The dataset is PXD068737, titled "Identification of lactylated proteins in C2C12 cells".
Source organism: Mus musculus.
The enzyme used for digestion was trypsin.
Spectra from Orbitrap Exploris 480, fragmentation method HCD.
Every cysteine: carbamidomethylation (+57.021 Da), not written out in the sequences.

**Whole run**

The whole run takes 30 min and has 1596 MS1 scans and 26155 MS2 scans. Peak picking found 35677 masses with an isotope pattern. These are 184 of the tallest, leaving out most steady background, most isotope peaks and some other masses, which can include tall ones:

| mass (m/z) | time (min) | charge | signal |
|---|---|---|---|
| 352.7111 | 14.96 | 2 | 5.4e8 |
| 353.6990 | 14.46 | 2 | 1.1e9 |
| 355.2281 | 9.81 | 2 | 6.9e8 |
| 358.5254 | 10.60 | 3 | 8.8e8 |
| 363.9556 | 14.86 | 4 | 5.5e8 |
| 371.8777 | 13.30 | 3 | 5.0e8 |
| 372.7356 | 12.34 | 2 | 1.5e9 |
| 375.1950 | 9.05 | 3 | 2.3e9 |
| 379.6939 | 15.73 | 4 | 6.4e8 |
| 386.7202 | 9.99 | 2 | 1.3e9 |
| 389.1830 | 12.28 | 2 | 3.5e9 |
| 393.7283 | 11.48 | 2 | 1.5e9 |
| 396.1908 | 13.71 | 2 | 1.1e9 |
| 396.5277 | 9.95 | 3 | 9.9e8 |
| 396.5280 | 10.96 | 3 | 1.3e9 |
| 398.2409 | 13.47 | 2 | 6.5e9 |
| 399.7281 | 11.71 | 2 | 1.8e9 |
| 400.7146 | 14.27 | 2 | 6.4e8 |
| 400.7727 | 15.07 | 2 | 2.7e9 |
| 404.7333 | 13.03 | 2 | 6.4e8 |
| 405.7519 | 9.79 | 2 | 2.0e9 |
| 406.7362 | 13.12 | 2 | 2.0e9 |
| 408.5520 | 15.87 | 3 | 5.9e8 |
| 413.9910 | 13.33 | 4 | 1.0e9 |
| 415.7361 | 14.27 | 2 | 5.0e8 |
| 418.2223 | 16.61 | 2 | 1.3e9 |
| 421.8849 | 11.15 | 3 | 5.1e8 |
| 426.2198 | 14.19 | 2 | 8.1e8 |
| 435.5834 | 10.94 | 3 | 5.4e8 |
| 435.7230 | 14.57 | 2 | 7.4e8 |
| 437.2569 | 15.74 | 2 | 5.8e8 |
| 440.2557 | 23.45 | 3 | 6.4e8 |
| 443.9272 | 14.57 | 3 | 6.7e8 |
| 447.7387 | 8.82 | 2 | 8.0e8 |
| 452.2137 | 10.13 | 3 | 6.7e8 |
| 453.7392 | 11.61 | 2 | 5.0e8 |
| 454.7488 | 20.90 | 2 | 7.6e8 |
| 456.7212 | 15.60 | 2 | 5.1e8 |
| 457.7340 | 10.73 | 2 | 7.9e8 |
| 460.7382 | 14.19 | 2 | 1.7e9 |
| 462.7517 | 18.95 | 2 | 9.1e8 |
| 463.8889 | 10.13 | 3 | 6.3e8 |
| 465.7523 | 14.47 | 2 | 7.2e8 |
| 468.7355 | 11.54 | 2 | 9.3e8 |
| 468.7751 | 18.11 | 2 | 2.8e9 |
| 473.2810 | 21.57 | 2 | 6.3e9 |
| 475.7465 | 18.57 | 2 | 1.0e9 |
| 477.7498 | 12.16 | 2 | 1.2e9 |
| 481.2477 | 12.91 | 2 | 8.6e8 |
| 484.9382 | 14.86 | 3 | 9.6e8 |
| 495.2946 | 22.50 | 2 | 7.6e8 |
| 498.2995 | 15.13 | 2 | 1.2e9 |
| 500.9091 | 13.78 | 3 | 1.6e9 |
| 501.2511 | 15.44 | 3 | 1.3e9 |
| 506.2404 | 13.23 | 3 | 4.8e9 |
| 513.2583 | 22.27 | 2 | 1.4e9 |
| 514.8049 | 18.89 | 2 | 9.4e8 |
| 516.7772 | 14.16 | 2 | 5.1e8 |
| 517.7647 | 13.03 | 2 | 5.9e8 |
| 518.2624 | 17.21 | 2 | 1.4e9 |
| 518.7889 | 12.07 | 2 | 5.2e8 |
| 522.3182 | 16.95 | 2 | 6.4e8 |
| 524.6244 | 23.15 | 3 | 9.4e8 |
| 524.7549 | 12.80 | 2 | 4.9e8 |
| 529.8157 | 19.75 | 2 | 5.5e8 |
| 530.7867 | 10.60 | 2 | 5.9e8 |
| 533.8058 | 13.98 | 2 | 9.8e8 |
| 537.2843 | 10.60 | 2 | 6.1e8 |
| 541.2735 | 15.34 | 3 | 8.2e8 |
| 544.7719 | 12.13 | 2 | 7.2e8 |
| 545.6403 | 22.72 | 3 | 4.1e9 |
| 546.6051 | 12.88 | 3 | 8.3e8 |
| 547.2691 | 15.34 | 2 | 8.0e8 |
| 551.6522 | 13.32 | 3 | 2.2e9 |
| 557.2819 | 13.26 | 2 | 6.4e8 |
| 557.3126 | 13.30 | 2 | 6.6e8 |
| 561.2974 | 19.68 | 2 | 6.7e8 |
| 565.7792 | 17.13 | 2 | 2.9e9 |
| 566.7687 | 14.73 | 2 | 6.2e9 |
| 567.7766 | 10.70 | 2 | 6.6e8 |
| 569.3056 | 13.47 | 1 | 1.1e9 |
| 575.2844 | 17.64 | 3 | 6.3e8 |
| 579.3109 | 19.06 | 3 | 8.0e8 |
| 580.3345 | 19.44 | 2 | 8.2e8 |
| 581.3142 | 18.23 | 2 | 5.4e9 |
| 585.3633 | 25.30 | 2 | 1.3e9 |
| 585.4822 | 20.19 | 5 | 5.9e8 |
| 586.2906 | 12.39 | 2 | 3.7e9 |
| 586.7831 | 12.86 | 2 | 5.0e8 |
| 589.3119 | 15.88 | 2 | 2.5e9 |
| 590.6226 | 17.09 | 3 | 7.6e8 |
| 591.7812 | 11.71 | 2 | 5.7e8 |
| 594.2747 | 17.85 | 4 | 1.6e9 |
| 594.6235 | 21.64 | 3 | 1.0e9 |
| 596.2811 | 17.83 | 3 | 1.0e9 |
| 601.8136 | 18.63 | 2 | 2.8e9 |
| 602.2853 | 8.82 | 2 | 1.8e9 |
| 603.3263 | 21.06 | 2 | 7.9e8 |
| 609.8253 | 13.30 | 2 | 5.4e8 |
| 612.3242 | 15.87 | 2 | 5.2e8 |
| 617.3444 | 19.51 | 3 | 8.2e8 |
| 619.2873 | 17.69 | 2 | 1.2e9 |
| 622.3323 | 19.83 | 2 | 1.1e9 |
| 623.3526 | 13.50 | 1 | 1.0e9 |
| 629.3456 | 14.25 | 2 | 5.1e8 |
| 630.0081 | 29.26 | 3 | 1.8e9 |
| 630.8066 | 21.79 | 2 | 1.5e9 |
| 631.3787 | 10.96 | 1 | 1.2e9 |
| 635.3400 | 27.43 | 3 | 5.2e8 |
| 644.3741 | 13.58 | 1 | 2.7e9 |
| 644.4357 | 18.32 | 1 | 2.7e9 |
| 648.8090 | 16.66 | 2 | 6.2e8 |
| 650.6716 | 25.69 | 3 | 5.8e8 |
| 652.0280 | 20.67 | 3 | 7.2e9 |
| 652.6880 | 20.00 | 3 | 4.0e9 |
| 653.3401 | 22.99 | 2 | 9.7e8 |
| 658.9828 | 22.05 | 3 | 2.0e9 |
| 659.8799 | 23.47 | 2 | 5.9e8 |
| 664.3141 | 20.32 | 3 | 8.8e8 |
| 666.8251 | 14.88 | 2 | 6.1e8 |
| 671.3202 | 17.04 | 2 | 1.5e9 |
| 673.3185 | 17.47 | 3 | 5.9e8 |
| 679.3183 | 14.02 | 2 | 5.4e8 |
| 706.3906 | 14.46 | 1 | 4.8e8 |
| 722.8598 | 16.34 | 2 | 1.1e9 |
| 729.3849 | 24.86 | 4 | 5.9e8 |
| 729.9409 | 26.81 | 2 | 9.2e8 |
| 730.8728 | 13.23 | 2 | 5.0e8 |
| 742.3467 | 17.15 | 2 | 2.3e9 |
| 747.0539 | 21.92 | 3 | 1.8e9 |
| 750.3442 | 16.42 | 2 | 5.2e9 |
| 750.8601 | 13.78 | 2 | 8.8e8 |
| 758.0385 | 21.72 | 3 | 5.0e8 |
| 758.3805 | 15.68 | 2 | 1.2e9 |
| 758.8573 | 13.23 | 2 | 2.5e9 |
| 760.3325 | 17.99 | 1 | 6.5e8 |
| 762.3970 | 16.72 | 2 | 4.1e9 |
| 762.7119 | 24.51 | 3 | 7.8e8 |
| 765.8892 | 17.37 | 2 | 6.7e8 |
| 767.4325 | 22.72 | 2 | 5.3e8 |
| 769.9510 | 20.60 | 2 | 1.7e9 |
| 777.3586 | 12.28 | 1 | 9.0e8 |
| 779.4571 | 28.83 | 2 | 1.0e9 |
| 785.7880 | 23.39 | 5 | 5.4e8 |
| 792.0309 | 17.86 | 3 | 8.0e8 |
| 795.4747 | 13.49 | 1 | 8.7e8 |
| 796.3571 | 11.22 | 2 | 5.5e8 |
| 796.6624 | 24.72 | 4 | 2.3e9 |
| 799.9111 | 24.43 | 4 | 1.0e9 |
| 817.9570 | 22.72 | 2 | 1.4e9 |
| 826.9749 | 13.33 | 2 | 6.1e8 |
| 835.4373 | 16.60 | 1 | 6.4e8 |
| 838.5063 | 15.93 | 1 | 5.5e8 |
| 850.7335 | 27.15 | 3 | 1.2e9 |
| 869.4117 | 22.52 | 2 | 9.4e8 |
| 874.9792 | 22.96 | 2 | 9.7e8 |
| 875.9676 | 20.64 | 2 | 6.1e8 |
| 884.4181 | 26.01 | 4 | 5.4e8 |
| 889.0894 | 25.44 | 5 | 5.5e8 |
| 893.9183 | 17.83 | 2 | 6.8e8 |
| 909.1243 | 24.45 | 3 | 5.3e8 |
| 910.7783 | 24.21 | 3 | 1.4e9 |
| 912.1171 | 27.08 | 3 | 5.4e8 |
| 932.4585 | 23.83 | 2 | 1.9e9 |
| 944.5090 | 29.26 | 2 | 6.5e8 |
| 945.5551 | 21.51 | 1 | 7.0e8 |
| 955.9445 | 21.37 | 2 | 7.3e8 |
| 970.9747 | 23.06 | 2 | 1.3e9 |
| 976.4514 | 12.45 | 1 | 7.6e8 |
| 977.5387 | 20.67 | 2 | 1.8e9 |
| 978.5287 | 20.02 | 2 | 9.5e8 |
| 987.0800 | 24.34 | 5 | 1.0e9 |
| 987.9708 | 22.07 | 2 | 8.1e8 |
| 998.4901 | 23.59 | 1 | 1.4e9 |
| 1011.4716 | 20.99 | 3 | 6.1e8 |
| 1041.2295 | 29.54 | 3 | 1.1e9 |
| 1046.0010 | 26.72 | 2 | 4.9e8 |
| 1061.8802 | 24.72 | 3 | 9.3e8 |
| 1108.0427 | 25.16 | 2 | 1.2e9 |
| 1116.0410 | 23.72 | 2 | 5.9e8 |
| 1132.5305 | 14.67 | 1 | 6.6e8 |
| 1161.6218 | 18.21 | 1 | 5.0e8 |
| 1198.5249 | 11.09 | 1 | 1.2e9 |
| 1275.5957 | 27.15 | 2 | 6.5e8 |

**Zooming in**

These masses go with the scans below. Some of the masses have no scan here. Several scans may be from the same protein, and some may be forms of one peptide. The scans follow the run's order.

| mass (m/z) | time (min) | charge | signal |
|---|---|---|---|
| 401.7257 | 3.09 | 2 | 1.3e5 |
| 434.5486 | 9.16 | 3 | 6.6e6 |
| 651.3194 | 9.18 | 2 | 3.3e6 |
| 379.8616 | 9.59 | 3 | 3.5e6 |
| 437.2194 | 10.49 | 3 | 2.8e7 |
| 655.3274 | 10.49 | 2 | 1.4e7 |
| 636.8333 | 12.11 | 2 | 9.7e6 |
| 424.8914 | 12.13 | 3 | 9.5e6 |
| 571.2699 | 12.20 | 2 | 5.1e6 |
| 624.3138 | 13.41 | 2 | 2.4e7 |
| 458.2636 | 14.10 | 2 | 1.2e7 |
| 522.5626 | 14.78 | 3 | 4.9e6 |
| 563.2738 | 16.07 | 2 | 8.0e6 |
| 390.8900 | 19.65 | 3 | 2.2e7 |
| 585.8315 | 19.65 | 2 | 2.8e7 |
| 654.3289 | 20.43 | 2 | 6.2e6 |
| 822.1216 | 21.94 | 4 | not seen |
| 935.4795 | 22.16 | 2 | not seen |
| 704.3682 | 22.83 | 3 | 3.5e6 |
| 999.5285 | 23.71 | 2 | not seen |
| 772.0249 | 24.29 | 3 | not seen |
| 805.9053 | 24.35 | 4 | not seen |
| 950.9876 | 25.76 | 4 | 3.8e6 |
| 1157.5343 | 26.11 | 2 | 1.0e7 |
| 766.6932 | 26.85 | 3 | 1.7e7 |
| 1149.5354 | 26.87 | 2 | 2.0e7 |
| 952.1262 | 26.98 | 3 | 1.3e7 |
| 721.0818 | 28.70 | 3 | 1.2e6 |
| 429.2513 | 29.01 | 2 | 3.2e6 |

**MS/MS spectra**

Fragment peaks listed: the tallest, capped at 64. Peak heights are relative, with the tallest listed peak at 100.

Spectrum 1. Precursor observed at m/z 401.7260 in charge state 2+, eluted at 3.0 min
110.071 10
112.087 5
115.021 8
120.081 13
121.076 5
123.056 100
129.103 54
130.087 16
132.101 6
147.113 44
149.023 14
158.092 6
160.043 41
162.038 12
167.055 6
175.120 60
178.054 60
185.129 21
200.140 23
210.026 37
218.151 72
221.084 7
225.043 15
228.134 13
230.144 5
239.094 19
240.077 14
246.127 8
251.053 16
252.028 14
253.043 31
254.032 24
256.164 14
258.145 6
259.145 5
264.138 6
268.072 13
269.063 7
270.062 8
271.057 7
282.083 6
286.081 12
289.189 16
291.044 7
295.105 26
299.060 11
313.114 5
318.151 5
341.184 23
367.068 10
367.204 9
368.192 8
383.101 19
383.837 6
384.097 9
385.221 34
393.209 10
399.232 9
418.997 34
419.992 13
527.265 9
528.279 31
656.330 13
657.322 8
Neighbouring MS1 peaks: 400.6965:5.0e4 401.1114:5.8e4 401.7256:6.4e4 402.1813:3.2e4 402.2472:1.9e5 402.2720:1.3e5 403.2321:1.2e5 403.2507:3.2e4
Shortlist:
  KQQEAAK (45%)
Peak labels:
- 129.10: y1-H2O
- 130.09: y1-NH3
- 147.11: y1
- 200.14: y2-H2O
- 218.15: y2
- 289.19: y3
- 368.19: b3-NH3
- 385.22: b3
- 393.21: parent-NH3²⁺
- 528.28: y5-H2O
- 657.32: y6-NH3

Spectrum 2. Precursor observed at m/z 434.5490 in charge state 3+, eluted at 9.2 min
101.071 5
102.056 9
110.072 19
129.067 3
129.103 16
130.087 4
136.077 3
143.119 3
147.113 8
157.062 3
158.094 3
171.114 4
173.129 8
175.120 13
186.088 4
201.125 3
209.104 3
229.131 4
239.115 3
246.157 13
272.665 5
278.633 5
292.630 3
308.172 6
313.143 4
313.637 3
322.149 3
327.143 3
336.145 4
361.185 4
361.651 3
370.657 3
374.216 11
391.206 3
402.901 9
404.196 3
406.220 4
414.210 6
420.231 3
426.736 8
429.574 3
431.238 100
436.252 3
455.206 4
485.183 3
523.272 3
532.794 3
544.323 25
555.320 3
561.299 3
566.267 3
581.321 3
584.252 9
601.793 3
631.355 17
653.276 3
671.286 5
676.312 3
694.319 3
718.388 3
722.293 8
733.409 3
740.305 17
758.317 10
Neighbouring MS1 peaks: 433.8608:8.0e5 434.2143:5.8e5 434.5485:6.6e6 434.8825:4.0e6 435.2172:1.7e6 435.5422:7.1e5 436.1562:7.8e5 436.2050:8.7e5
Shortlist:
  VAHM[+15.9949]ESSLGQAR (99%)
Peak labels:
- 101.07: imm Q
- 102.06: imm E
- 110.07: imm H
- 143.12: a2
- 158.09: y1-NH3
- 171.11: b2
- 173.13: internal SL-CO
- 175.12: y1
- 186.09: internal GQ
- 201.13: internal SL
- 209.10: internal AH
- 229.13: y2-NH3
- 246.16: y2
- 272.67: y5²⁺
- 292.63: b5²⁺
- 308.17: b3
- 327.14: b6-H2O²⁺
- 336.15: b6²⁺
- 370.66: b7-H2O²⁺
- 374.22: y3
- 414.21: y4-NH3
- 431.24: y4
- 455.21: b4
- 485.18: internal AHM[+15.9949]E
- 544.32: y5
- 566.27: y10²⁺
- 584.25: b5
- 631.36: y6
- 653.28: b6-H2O
- 671.29: b6
- 694.32: b7-CH4SO
- 718.39: y7
- 740.31: b7-H2O
- 758.32: b7

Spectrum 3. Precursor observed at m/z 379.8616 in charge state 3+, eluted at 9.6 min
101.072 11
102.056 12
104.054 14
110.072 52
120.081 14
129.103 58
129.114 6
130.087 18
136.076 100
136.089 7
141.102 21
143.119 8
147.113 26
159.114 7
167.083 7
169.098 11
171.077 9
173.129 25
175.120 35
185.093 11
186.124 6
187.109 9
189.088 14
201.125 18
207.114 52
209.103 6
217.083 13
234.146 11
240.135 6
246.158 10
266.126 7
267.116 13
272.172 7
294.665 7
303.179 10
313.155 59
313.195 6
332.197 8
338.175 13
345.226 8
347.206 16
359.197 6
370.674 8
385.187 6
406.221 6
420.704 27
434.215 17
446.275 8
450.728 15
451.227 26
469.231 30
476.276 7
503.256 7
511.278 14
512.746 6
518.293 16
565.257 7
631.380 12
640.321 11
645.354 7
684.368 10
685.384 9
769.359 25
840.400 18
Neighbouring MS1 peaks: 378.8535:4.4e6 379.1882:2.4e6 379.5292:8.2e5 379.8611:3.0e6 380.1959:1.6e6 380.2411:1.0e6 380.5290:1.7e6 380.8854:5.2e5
Shortlist:
  LSPAEEAHQR (99%)
Peak labels:
- 101.07: imm Q
- 102.06: imm E
- 110.07: imm H
- 129.11: imm R
- 173.13: a2
- 175.12: y1
- 201.13: b2
- 303.18: y2
- 313.16: y8³⁺
- 385.19: y6²⁺
- 420.70: y7²⁺
- 469.23: y8²⁺
- 511.28: y4
- 512.75: y9²⁺
- 640.32: y5
- 769.36: y6
- 840.40: y7

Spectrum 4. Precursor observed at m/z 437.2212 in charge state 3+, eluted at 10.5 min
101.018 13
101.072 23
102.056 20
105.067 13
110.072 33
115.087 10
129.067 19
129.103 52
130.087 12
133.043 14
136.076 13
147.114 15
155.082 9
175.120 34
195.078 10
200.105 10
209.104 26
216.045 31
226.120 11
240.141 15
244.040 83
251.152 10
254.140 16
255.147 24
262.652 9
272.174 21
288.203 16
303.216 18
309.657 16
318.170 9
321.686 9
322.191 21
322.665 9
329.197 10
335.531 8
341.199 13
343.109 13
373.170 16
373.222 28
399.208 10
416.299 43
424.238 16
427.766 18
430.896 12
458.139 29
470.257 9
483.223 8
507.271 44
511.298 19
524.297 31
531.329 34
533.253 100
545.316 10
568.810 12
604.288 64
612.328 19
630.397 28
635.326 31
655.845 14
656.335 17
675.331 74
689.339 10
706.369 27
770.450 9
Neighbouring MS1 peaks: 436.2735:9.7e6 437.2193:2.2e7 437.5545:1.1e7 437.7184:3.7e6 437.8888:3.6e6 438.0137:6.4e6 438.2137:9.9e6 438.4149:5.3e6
Shortlist:
  AHLNAQAACTPR (99%)
Peak labels:
- 101.07: imm Q
- 110.07: imm H
- 133.04: imm C(cam)
- 175.12: y1
- 200.11: internal AQ
- 209.10: b2
- 251.15: internal HL
- 254.14: b5²⁺
- 255.15: y2-NH3
- 272.17: y2
- 309.66: b6-NH3²⁺
- 318.17: b6²⁺
- 322.19: b3
- 373.22: y3
- 507.27: b5
- 533.25: y4
- 604.29: y5
- 635.33: b6
- 675.33: y6
- 689.34: b7-NH3
- 706.37: b7

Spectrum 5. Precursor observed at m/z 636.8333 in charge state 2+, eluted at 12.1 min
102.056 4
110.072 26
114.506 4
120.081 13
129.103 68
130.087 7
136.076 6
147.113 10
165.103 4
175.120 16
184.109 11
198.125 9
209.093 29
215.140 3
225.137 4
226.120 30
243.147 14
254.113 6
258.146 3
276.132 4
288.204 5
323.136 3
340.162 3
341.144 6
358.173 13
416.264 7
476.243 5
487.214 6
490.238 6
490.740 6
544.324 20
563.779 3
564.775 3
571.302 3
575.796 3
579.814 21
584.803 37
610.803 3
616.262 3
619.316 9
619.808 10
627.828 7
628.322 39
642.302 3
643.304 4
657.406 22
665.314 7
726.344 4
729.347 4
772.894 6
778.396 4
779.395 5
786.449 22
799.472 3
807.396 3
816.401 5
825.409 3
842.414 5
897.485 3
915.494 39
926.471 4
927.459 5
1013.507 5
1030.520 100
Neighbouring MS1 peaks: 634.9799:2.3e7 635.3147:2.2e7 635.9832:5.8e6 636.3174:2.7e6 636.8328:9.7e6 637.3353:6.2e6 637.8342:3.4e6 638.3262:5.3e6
Shortlist:
  NKDEEIQQLR (99%)
Peak labels:
- 102.06: imm E
- 175.12: y1
- 225.14: b2-H2O
- 226.12: b2-NH3
- 243.15: b2
- 288.20: y2
- 340.16: b3-H2O
- 341.14: b3-NH3
- 358.17: b3
- 416.26: y3
- 487.21: b4
- 544.32: y4
- 571.30: y9-NH3²⁺
- 579.81: y9²⁺
- 616.26: b5
- 627.83: parent-H2O²⁺
- 628.32: parent-NH3²⁺
- 657.41: y5
- 729.35: b6
- 786.45: y6
- 897.49: y7-H2O
- 915.49: y7
- 1013.51: y8-NH3
- 1030.52: y8

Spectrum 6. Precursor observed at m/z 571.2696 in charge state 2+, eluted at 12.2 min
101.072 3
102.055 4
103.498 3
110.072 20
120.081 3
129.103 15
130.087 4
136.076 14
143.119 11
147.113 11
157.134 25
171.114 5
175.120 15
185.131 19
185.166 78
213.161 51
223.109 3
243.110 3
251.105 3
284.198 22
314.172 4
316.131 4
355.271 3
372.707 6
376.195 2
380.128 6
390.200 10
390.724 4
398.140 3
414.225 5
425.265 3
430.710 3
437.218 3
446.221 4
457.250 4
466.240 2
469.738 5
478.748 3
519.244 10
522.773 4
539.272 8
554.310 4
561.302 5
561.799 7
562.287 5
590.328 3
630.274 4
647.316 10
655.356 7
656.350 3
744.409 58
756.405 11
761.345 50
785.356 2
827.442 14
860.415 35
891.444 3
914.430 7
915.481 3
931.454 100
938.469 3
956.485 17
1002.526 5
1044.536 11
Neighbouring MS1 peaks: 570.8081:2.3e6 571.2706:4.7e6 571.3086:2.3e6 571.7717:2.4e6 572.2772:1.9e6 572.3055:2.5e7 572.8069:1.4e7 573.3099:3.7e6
Shortlist:
  YSM[+15.9949]PGTLNSR (99%)
Peak labels:
- 136.08: imm Y
- 175.12: y1
- 223.11: a2
- 251.11: b2
- 372.71: y7²⁺
- 376.20: y3
- 380.13: b3-H2O
- 398.14: b3
- 414.23: y8-CH4SO²⁺
- 437.22: y8-H2O²⁺
- 446.22: y8²⁺
- 539.27: parent-CH4SO²⁺
- 590.33: y5
- 744.41: y7
- 827.44: y8-CH4SO
- 891.44: y8

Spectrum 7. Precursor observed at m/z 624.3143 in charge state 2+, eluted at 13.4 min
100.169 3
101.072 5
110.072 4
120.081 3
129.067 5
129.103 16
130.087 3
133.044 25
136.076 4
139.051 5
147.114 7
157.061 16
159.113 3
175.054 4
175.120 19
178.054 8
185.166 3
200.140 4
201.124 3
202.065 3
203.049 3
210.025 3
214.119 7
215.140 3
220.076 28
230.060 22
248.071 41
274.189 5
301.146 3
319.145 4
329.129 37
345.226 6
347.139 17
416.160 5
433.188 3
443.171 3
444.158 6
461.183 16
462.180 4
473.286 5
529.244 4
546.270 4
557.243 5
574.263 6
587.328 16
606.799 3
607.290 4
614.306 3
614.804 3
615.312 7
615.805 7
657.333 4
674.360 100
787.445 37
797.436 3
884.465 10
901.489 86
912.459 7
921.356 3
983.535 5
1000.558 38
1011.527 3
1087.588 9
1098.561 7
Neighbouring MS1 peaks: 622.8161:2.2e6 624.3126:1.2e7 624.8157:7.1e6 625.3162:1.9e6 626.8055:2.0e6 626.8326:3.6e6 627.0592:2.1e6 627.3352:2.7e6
Shortlist:
  CSVNISNQAVR (99%)
Peak labels:
- 101.07: imm Q
- 133.04: a1
- 175.12: y1
- 201.12: internal IS
- 214.12: internal VN
- 220.08: a2
- 230.06: b2-H2O
- 248.07: b2
- 274.19: y2
- 319.15: a3
- 329.13: b3-H2O
- 345.23: y3
- 347.14: b3
- 433.19: a4
- 443.17: b4-H2O
- 444.16: b4-NH3
- 461.18: b4
- 473.29: y4
- 546.27: a5
- 557.24: b5-NH3
- 574.26: b5
- 587.33: y5
- 615.31: parent-H2O²⁺
- 615.81: parent-NH3²⁺
- 657.33: y6-NH3
- 674.36: y6
- 787.45: y7
- 884.47: y8-NH3
- 901.49: y8
- 983.54: y9-NH3
- 1000.56: y9
- 1087.59: y10

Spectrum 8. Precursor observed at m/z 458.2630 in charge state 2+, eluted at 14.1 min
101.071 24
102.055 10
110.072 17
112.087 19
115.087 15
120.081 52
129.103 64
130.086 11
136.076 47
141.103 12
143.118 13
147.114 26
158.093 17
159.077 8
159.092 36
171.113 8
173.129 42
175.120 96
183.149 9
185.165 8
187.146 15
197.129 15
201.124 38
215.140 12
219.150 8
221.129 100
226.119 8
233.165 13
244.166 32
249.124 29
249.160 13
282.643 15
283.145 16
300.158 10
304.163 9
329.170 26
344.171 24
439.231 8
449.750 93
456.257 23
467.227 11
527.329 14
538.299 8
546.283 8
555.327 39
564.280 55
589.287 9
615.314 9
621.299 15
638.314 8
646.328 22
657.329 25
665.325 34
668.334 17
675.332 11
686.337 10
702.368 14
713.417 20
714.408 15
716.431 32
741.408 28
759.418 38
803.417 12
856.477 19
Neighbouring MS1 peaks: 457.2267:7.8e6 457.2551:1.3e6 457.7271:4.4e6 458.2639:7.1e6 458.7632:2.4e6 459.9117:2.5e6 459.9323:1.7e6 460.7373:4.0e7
Shortlist:
  RLGEVWR (98%)
Peak labels:
- 102.06: imm E
- 112.09: imm R-NH3
- 158.09: y1-NH3
- 159.09: imm W
- 175.12: y1
- 300.16: internal LGE
- 344.17: y2-NH3
- 439.23: b4-NH3
- 449.75: parent-NH3²⁺
- 456.26: b4
- 527.33: a5
- 538.30: b5-NH3
- 555.33: b5
- 646.33: y5
- 713.42: a6
- 741.41: b6
- 759.42: y6

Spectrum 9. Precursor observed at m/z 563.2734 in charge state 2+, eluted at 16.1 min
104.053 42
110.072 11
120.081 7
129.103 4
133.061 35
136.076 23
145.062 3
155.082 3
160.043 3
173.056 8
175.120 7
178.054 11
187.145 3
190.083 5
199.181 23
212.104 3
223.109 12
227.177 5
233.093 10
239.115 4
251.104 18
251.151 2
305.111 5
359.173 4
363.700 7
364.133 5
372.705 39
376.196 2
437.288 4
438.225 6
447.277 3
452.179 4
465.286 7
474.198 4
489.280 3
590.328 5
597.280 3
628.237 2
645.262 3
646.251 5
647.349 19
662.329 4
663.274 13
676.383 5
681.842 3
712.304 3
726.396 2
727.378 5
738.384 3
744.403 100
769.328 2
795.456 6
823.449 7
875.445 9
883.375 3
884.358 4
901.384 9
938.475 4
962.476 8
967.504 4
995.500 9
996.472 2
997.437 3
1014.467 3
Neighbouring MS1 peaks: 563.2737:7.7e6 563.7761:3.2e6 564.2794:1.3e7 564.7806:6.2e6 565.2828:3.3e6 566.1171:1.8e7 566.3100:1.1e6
Compared with scan 6, the neutral mass is about 15.99 Da lighter. The peaks in common include that scan's b2, y1, y3, y5, y7 and y7²⁺. Moved by the same mass, divided by the ion's charge: scan 6's y8 to 875.45, y8²⁺ to 438.23.
Shortlist:
  YSMPGTLNSR (99%)
Peak labels:
- 104.05: imm M
- 136.08: imm Y
- 155.08: internal PG
- 175.12: y1
- 223.11: a2
- 233.09: b2-H2O
- 251.10: b2
- 359.17: y3-NH3
- 363.70: y7-H2O²⁺
- 364.13: b3-H2O
- 372.71: y7²⁺
- 376.20: y3
- 438.23: y8²⁺
- 489.28: y4
- 590.33: y5
- 647.35: y6
- 726.40: y7-H2O
- 727.38: y7-NH3
- 744.40: y7
- 875.45: y8
- 962.48: y9

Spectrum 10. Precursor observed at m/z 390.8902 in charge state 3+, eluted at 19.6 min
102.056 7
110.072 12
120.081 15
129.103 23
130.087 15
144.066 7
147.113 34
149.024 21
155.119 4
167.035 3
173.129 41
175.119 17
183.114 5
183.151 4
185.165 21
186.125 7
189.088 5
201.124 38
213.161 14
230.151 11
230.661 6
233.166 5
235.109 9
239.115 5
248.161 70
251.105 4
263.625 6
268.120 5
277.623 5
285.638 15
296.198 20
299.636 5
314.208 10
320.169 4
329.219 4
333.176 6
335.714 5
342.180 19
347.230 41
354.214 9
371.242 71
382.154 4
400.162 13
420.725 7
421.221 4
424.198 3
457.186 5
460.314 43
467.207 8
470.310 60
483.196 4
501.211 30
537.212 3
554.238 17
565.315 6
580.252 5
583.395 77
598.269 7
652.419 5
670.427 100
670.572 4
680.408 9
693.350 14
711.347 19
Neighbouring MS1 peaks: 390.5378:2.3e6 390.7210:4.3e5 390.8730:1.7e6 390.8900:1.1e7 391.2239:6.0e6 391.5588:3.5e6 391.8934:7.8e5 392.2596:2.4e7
Shortlist:
  DFHTPIIVTK (99%)
Peak labels:
- 110.07: imm H
- 120.08: imm F
- 129.10: y1-H2O
- 130.09: y1-NH3
- 147.11: y1
- 230.15: y2-H2O
- 230.66: y4²⁺
- 235.11: a2
- 248.16: y2
- 296.20: internal IVT-H2O
- 299.64: b5²⁺
- 314.21: internal IVT
- 329.22: y3-H2O
- 347.23: y3
- 382.15: b3-H2O
- 400.16: b3
- 460.31: y4
- 483.20: b4-H2O
- 501.21: b4
- 580.25: b5-H2O
- 598.27: b5
- 711.35: b6

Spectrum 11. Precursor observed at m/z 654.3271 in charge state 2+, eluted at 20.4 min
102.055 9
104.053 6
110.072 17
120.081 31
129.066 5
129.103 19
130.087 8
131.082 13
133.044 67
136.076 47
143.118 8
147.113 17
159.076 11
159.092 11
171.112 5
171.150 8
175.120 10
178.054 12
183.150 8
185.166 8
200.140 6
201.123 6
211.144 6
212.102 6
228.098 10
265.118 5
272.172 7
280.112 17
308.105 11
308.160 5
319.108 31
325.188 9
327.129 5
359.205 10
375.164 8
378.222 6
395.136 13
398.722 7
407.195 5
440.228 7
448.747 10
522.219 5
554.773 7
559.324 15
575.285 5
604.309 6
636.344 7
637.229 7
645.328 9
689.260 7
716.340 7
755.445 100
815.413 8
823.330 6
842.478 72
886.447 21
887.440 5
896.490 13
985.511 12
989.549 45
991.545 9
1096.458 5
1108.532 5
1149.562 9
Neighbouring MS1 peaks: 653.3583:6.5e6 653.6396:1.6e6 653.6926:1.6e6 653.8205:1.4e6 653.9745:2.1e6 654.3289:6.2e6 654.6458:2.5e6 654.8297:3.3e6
Shortlist:
  SACFSPVSLSPR (99%)
Peak labels:
- 120.08: imm F
- 131.08: a2
- 133.04: imm C(cam)
- 159.08: b2
- 175.12: y1
- 201.12: internal SL
- 272.17: y2
- 280.11: internal CF-CO
- 308.11: internal CF
- 319.11: b3
- 359.21: y3
- 378.22: y7²⁺
- 559.32: y5
- 575.29: y10²⁺
- 645.33: parent-H2O²⁺
- 755.45: y7
- 842.48: y8
- 989.55: y9
- 1149.56: y10

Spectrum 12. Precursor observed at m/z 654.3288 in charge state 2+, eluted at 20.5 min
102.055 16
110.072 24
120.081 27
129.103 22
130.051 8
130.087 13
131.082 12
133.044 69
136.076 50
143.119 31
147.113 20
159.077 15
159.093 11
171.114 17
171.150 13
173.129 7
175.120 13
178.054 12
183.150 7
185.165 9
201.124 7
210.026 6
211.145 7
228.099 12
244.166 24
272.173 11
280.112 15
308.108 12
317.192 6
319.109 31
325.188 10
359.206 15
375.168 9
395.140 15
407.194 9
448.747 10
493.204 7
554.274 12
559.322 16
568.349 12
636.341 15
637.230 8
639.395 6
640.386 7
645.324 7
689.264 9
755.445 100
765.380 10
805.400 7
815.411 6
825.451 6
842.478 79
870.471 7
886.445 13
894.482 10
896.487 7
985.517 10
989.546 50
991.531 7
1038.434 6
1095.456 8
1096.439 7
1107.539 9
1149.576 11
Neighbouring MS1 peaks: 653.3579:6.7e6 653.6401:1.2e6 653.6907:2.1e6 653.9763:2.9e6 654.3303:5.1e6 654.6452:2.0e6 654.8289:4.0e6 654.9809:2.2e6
The same precursor as scan 11 and at about the same time. The peaks in common include scan 11's y1, y2, y3, y5, y7, y8, y9 and y10.
Shortlist:
  SACFSPVSLSPR (99%)
Peak labels:
- 120.08: imm F
- 131.08: a2
- 133.04: imm C(cam)
- 159.08: b2
- 175.12: y1
- 272.17: y2
- 319.11: b3
- 359.21: y3
- 395.14: internal CFS
- 559.32: y5
- 640.39: y6-H2O
- 645.32: parent-H2O²⁺
- 755.45: y7
- 825.45: y8-NH3
- 842.48: y8
- 989.55: y9
- 1149.58: y10

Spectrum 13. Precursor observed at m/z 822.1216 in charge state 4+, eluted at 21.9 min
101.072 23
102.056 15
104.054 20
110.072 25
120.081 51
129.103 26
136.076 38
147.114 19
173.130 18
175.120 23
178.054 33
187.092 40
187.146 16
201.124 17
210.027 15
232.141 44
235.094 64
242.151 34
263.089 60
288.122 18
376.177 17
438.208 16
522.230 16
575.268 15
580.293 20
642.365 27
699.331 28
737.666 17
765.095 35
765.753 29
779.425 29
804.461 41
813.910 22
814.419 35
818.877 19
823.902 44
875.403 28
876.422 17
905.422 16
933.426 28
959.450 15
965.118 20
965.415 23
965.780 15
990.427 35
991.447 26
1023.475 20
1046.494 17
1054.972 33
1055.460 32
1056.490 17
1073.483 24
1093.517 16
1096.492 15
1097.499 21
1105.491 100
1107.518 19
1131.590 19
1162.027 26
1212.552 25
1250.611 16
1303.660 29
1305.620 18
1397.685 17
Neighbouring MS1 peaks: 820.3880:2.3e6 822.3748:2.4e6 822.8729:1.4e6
Shortlist:
  MMLQATGETITEDDIEELM[+15.9949]KDGDKNNDGR (90%)
Peak labels:
- 101.07: imm Q
- 102.06: imm E
- 104.05: imm M
- 175.12: y1
- 232.14: y2
- 235.09: a2
- 263.09: b2
- 288.12: internal TGE
- 376.18: b3
- 438.21: y8²⁺
- 575.27: b5
- 818.88: y14²⁺
- 875.40: y8
- 990.43: y9
- 1054.97: y18²⁺
- 1073.48: y19-CH4SO²⁺
- 1096.49: y19-H2O²⁺
- 1105.49: y19²⁺
- 1162.03: y20²⁺
- 1212.55: y21²⁺

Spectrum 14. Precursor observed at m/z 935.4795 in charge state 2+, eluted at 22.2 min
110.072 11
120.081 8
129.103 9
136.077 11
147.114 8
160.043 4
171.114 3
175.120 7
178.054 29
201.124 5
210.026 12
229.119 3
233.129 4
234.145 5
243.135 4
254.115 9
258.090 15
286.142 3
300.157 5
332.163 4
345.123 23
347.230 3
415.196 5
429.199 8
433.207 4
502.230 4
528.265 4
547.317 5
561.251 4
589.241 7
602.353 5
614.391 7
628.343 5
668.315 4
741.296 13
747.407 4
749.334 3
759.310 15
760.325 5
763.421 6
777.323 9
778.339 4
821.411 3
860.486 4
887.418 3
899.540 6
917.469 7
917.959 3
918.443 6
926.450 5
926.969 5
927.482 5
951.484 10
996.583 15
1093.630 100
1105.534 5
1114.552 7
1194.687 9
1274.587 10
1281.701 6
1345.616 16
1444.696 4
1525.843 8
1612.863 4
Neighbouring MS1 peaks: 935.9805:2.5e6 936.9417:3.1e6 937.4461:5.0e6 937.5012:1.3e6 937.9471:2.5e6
Shortlist:
  PCSPFSTPPPTSPVALSK (99%)
Peak labels:
- 120.08: imm F
- 129.10: y1-H2O
- 147.11: y1
- 171.11: internal VA
- 201.12: internal LS
- 234.15: y2
- 258.09: b2
- 286.14: internal STP
- 332.16: internal SPF
- 345.12: b3
- 347.23: y3
- 433.21: internal PFST
- 547.32: y11²⁺
- 561.25: a5
- 589.24: b5
- 614.39: y6
- 749.33: a7
- 759.31: b7-H2O
- 763.42: y15²⁺
- 777.32: b7
- 926.97: parent-NH3²⁺
- 996.58: y10
- 1093.63: y11
- 1194.69: y12
- 1281.70: y13
- 1525.84: y15
- 1612.86: y16

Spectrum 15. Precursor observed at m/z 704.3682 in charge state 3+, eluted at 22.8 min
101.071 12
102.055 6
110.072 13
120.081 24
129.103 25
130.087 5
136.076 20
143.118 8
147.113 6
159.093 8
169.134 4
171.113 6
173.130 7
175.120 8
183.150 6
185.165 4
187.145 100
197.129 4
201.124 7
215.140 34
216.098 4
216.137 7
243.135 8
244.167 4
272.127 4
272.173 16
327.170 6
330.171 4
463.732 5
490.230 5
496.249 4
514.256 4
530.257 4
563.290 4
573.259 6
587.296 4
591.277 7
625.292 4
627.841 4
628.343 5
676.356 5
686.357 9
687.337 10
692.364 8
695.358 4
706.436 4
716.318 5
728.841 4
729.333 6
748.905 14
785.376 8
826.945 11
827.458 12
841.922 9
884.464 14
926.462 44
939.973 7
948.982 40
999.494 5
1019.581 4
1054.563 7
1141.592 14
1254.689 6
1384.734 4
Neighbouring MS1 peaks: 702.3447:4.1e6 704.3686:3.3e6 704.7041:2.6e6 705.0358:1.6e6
Shortlist:
  TLEN[+0.9840]GVLELSKPLGEEEPR (99%)
Peak labels:
- 102.06: imm E
- 143.12: internal LG-CO
- 171.11: internal LG
- 173.13: internal LS-CO
- 175.12: y1
- 187.15: a2
- 197.13: b2-H2O
- 201.12: internal LS
- 215.14: b2
- 216.14: internal SK
- 243.14: internal LE
- 272.13: internal N[+0.9840]GV
- 272.17: y2
- 463.73: y8²⁺
- 530.26: y4
- 627.84: y11²⁺
- 628.34: y11²⁺ M+1
- 692.36: y12²⁺
- 716.32: y6
- 748.91: y13²⁺
- 826.95: y15²⁺
- 884.46: y16²⁺
- 926.46: y8
- 939.97: y17-H2O²⁺
- 948.98: y17²⁺
- 1054.56: y9
- 1141.59: y10
- 1254.69: y11

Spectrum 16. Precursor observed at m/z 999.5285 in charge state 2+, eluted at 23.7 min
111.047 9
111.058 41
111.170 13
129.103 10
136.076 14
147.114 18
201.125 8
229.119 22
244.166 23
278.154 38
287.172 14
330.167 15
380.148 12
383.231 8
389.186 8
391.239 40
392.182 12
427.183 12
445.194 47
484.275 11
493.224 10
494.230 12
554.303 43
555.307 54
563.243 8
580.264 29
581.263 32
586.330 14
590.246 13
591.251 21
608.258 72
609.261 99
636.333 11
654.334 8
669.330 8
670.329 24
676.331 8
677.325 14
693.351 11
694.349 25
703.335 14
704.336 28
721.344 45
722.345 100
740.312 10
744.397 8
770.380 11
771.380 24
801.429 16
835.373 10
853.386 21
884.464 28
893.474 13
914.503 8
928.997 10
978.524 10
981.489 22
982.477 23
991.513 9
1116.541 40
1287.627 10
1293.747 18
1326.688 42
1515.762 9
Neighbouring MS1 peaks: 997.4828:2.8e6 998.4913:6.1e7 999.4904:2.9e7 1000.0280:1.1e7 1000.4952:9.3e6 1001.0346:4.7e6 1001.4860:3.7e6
Shortlist:
  TPTLASTPIPPMSEAPYPK (90%)
Peak labels:
- 129.10: y1-H2O
- 136.08: imm Y
- 147.11: y1
- 244.17: y2
- 484.28: b5
- 654.33: b7-H2O
- 1116.54: y10
- 1326.69: y12

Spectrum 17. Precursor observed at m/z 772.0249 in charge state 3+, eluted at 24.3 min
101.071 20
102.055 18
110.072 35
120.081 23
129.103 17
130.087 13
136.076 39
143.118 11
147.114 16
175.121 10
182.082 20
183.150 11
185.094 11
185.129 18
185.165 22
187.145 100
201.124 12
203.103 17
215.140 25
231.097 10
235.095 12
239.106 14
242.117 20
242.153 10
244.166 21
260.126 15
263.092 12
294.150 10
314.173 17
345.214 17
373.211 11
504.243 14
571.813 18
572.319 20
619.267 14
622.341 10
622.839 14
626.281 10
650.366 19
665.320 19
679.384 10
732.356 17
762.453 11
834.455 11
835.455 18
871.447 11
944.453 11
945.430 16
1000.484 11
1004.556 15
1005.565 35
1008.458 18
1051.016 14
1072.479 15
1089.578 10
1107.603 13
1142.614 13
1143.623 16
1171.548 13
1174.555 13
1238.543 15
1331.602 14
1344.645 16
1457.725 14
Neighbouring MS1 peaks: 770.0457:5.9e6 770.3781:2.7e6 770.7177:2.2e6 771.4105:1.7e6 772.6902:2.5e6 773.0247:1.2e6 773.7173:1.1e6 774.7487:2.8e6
Shortlist:
  MMLQATGETITEDDIEELM[+15.9949]K (90%)
Peak labels:
- 101.07: imm Q
- 102.06: imm E
- 129.10: y1-H2O
- 130.09: y1-NH3
- 147.11: y1
- 235.10: a2
- 260.13: y4-NH3²⁺
- 263.09: b2
- 294.15: y2
- 665.32: y5
- 945.43: b9-H2O
- 1008.46: y8
- 1174.56: y10-CH4SO
- 1238.54: y10

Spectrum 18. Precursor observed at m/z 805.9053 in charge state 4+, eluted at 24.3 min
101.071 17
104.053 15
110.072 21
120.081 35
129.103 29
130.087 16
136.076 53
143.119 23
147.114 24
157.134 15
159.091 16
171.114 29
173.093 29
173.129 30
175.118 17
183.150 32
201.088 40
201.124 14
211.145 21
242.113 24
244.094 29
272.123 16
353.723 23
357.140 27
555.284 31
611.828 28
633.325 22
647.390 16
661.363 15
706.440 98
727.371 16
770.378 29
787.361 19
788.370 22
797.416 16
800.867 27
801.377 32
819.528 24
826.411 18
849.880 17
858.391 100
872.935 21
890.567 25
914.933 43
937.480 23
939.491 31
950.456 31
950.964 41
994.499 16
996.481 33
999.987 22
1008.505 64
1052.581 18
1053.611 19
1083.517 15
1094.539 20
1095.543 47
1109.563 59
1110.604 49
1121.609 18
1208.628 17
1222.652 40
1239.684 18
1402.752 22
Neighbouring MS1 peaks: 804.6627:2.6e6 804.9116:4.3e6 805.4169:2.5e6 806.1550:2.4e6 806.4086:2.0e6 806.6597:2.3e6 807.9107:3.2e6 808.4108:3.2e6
Shortlist:
  AEAADLRPGDIIVAIN[+0.9840]GQSAENMLHAEAQSK (65%)
  AEAADLRPGDIIVAINGQSAEN[+0.9840]MLHAEAQSK (10%)
  AEAADLRPGDIIVAINGQ[+0.9840]SAENMLHAEAQSK (5%)
Peak labels (top candidate):
- 101.07: imm Q
- 104.05: imm M
- 110.07: imm H
- 129.10: y1-H2O
- 130.09: y1-NH3
- 147.11: y1
- 173.09: a2
- 201.09: b2
- 272.12: b3
- 555.28: b11²⁺
- 611.83: b12²⁺
- 633.33: y6
- 661.36: b13²⁺
- 727.37: b7
- 770.38: y7
- 800.87: y15²⁺
- 849.88: y16-NH3²⁺
- 858.39: y16²⁺
- 914.93: y17²⁺
- 950.46: y18²⁺
- 950.96: y18²⁺ M+1
- 996.48: b10
- 999.99: y19²⁺
- 1095.54: b22-NH3²⁺
- 1109.56: b11
- 1222.65: b12

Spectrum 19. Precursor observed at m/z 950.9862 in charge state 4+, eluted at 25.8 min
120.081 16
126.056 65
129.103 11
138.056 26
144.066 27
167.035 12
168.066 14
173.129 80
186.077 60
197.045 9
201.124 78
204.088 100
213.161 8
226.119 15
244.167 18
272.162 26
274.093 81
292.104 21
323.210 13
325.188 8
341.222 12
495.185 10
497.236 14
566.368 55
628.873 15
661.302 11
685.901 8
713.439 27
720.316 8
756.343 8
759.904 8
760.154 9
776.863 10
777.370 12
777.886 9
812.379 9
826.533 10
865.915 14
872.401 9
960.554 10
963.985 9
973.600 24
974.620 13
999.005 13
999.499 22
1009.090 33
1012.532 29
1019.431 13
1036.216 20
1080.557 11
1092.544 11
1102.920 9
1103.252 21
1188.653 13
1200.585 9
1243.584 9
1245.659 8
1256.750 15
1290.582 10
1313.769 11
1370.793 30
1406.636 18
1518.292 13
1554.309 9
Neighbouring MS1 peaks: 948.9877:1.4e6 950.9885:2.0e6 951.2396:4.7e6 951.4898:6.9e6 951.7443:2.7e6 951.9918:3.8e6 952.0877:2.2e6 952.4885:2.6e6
Shortlist:
  TVAPSTCSKPTCPPPELLGGPSVFIFPPKPK, carrying O-linked sugar of composition HexNAc1NeuAc1 (+494.175 Da) at an undetermined site (90%)
Peak labels:
- 120.08: imm F
- 129.10: y1-H2O
- 138.06: ox HexNAc fragment
- 144.07: ox HexNAc fragment
- 168.07: ox HexNAc-2H2O
- 173.13: a2
- 186.08: ox HexNAc-H2O
- 201.12: b2
- 204.09: ox HexNAc
- 244.17: y2
- 272.16: b3
- 274.09: ox NeuAc-H2O
- 292.10: ox NeuAc
- 323.21: internal PPK
- 325.19: internal LGGP
- 341.22: internal LLGG
- 566.37: y5
- 628.87: y11²⁺
- 661.30: internal PSTCSK
- 685.90: y13²⁺
- 713.44: y6
- 826.53: y7
- 960.55: y18²⁺
- 973.60: y8
- 1009.09: y19²⁺
- 1012.53: y28³⁺
- 1036.22: y29³⁺
- 1102.92: Y0³⁺
- 1103.25: Y0³⁺ M+1
- 1256.75: y11
- 1290.58: b12
- 1313.77: y12
- 1370.79: y13
- 1518.29: y28²⁺

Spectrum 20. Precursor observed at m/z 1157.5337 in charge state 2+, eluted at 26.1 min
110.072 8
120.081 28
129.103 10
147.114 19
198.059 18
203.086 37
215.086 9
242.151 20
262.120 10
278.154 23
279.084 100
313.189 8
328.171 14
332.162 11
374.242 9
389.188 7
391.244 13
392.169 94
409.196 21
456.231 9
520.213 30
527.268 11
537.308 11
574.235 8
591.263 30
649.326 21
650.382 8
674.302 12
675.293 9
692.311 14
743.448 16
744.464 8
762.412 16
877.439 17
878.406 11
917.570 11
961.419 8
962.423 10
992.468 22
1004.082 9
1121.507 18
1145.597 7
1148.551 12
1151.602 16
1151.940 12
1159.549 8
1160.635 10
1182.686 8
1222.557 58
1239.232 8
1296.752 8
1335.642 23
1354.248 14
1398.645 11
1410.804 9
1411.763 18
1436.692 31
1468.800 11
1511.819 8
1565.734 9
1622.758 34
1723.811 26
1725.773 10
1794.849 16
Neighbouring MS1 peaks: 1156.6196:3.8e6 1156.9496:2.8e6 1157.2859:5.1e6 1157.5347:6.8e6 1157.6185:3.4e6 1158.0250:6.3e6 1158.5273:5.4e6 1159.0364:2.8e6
Shortlist:
  M[+15.9949]MLQATGETITEDDIEELMK (65%)
  MM[+15.9949]LQATGETITEDDIEELMK (35%)
Peak labels (top candidate):
- 129.10: y1-H2O
- 147.11: y1
- 215.09: b2-CH4SO
- 242.15: internal LQ
- 278.15: y2
- 279.08: b2
- 313.19: internal LQA
- 328.17: b3-CH4SO
- 391.24: y3
- 392.17: b3
- 456.23: b4-CH4SO
- 527.27: b5-CH4SO
- 574.24: b5-NH3
- 591.26: b5
- 649.33: y5
- 674.30: b6-H2O
- 675.29: b6-NH3
- 692.31: b6
- 762.41: y6
- 877.44: y7
- 961.42: b9-H2O
- 992.47: y8
- 1121.51: y9
- 1222.56: y10
- 1335.64: y11
- 1436.69: y12
- 1565.73: y13
- 1622.76: y14
- 1723.81: y15
- 1794.85: y16

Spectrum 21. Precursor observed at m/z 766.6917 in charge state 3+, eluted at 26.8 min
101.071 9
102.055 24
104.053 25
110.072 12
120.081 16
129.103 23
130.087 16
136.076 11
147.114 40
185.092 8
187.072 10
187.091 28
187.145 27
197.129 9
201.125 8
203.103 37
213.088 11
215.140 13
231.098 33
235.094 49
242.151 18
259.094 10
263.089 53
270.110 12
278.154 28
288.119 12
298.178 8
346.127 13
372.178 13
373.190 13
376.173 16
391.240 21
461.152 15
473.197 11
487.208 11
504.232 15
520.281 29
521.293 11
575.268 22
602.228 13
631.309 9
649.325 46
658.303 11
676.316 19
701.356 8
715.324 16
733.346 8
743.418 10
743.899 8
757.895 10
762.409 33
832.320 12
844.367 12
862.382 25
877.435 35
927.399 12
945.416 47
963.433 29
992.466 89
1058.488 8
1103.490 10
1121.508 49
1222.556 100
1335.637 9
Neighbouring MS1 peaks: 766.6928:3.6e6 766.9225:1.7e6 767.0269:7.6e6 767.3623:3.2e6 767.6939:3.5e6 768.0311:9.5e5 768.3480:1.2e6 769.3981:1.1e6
Against scan 17, the neutral mass is about 16.00 Da lighter. The peaks in common include that scan's b2 and y1. Shifted by that mass: scan 17's y2 to 278.15, y5 to 649.33, y8 to 992.47, y10 to 1222.56.
Shortlist:
  MMLQATGETITEDDIEELMK (99%)
Peak labels:
- 101.07: imm Q
- 102.06: imm E
- 104.05: imm M
- 129.10: y1-H2O
- 130.09: y1-NH3
- 147.11: y1
- 187.07: internal GE
- 187.15: internal TI-CO
- 197.13: internal TI-H2O
- 203.10: internal ET-CO
- 213.09: internal ET-H2O
- 215.14: internal TI
- 231.10: internal ET
- 235.09: a2
- 242.15: internal LQ
- 259.09: internal EE
- 263.09: b2
- 270.11: internal TGE-H2O
- 278.15: y2
- 288.12: internal TGE
- 346.13: internal TED
- 372.18: internal IEE
- 373.19: y6-NH3²⁺
- 376.17: b3
- 391.24: y3
- 461.15: internal TEDD
- 487.21: b4-NH3
- 504.23: b4
- 520.28: y4
- 575.27: b5
- 631.31: y5-H2O
- 649.33: y5
- 658.30: b6-H2O
- 676.32: b6
- 715.32: b7-H2O
- 733.35: b7
- 762.41: y6
- 844.37: b8-H2O
- 862.38: b8
- 877.44: y7
- 945.42: b9-H2O
- 963.43: b9
- 992.47: y8
- 1103.49: y9-H2O
- 1121.51: y9
- 1222.56: y10
- 1335.64: y11

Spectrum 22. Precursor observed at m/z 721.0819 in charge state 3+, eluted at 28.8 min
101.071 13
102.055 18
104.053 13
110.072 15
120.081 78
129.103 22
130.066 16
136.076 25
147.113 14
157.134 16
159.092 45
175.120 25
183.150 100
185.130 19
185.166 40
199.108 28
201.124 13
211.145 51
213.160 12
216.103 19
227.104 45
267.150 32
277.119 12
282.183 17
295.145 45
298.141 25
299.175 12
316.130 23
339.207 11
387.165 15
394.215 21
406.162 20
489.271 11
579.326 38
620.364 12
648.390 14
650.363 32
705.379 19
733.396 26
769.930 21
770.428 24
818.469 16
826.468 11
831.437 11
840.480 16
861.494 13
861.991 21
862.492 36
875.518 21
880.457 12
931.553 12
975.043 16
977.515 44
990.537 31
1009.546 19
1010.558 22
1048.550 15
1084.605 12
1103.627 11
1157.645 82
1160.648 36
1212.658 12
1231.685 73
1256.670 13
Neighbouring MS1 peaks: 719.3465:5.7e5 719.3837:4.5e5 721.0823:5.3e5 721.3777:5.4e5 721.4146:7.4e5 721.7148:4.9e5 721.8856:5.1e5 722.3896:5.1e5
Shortlist:
  VIPEAIVNLQMLTHLNLSR (99%)
Peak labels:
- 101.07: imm Q
- 102.06: imm E
- 104.05: imm M
- 110.07: imm H
- 175.12: y1
- 185.17: a2
- 213.16: b2
- 489.27: y4
- 650.36: y17³⁺
- 769.93: y13²⁺
- 770.43: y13²⁺ M+1
- 818.47: b8-H2O
- 826.47: y14²⁺
- 840.48: y7
- 861.99: y15²⁺
- 862.49: y15²⁺ M+1
- 931.55: b9-H2O
- 975.04: y17²⁺
- 1084.61: y9
- 1212.66: y10

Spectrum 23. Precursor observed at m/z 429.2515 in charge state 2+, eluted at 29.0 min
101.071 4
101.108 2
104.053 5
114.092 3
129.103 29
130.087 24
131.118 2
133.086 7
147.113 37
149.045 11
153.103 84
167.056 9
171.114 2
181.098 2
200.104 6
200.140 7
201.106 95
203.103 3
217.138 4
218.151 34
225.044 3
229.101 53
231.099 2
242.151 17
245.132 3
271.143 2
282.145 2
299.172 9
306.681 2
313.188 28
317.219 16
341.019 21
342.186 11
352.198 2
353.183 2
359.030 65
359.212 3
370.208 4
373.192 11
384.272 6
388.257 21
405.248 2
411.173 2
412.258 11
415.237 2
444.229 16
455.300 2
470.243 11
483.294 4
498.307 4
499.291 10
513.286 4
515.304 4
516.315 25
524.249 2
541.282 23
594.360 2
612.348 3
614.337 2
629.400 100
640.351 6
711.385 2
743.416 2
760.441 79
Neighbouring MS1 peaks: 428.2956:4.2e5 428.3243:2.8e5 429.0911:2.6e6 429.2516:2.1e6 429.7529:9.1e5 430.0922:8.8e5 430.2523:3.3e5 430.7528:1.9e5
Shortlist:
  LQMPAGLK (95%)
Peak labels:
- 101.07: imm Q
- 101.11: imm K
- 104.05: imm M
- 129.10: y1-H2O
- 130.09: y1-NH3
- 147.11: y1
- 242.15: b2
- 317.22: y3
- 373.19: b3
- 388.26: y4
- 470.24: b4
- 513.29: a5
- 541.28: b5
- 711.39: b7

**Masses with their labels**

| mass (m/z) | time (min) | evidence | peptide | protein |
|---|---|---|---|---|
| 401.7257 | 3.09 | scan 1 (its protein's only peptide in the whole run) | KQQEAAK (only a guess) | Predicted gene, 32742 (A0A1B0GT42), if the peptide is right (rests on one peptide) |
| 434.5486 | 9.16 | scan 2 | VAHM[+15.9949]ESSLGQAR | Nes |
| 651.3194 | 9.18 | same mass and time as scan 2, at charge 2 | VAHM[+15.9949]ESSLGQAR | Nes |
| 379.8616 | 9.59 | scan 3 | LSPAEEAHQR | a variant or close relative of Myo18a |
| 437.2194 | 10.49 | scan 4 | AHLNAQAACTPR | Nes |
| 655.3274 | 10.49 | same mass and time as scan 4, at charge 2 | AHLNAQAACTPR | Nes |
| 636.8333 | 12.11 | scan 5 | NKDEEIQQLR | Myo18a |
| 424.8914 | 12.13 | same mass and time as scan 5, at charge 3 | NKDEEIQQLR | Myo18a |
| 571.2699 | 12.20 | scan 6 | YSM[+15.9949]PGTLNSR | Pdlim2 |
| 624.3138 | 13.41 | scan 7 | CSVNISNQAVR | Pdlim2 |
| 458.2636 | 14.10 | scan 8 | RLGEVWR | Nes |
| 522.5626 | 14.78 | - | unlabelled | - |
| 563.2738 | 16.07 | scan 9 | YSMPGTLNSR | Pdlim2 |
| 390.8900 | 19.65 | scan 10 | DFHTPIIVTK | Pdlim2 |
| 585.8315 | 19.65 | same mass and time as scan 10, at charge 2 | DFHTPIIVTK | Pdlim2 |
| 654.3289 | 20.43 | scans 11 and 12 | SACFSPVSLSPR | Pdlim2 |
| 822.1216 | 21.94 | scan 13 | MMLQATGETITEDDIEELM[+15.9949]KDGDKNNDGR | Tnnc1 |
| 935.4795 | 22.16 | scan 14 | PCSPFSTPPPTSPVALSK | Pdlim2 |
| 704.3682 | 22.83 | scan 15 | TLEN[+0.9840]GVLELSKPLGEEEPR | Nes |
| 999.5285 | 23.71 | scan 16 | TPTLASTPIPPMSEAPYPK | Nes |
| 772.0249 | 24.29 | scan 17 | MMLQATGETITEDDIEELM[+15.9949]K | Tnnc1 |
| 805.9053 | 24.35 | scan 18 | AEAADLRPGDIIVAIN[+0.9840]GQSAENMLHAEAQSK (uncertain) | Pdlim2, if the peptide is right |
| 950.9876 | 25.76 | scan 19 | TVAPSTCSKPTCPPPELLGGPSVFIFPPKPK with O-linked sugar of composition HexNAc1NeuAc1 (+494.175 Da); the site is not settled | - |
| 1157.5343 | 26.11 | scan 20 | M[+15.9949]MLQATGETITEDDIEELMK (site uncertain) | Tnnc1 |
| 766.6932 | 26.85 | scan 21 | MMLQATGETITEDDIEELMK | Tnnc1 |
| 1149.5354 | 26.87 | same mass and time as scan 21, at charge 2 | MMLQATGETITEDDIEELMK | Tnnc1 |
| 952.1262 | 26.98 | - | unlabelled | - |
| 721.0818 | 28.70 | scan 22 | VIPEAIVNLQMLTHLNLSR | Lrch1 |
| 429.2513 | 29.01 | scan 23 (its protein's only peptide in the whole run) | LQMPAGLK | Spocd1 (rests on one peptide) |

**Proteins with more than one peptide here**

- Scans 2, 4, 8, 15 and 16: 5 peptides of Nestin (Nes, Q6P5H2). These scans cover residues 149-160, 182-188, 198-209, 383-401 and 597-615 of its 1864 residues.
- Scans 3 and 5: 2 peptides of Unconventional myosin-XVIIIa (Myo18a, Q9JMH9) or of its close relatives.
- Scans 6, 7, 9, 10, 11, 12 and 14: 5 peptides of PDZ and LIM domain protein 2 (Pdlim2, Q8R1G6). These scans cover residues 22-31, 120-149, 286-296 and 339-348 of its 349 residues. Scan 18 may belong here too.
- Scans 13, 17, 20 and 21: 2 peptides of Troponin C, slow skeletal and cardiac muscles (Tnnc1, P19123). These scans cover residues 119-147 of its 161 residues.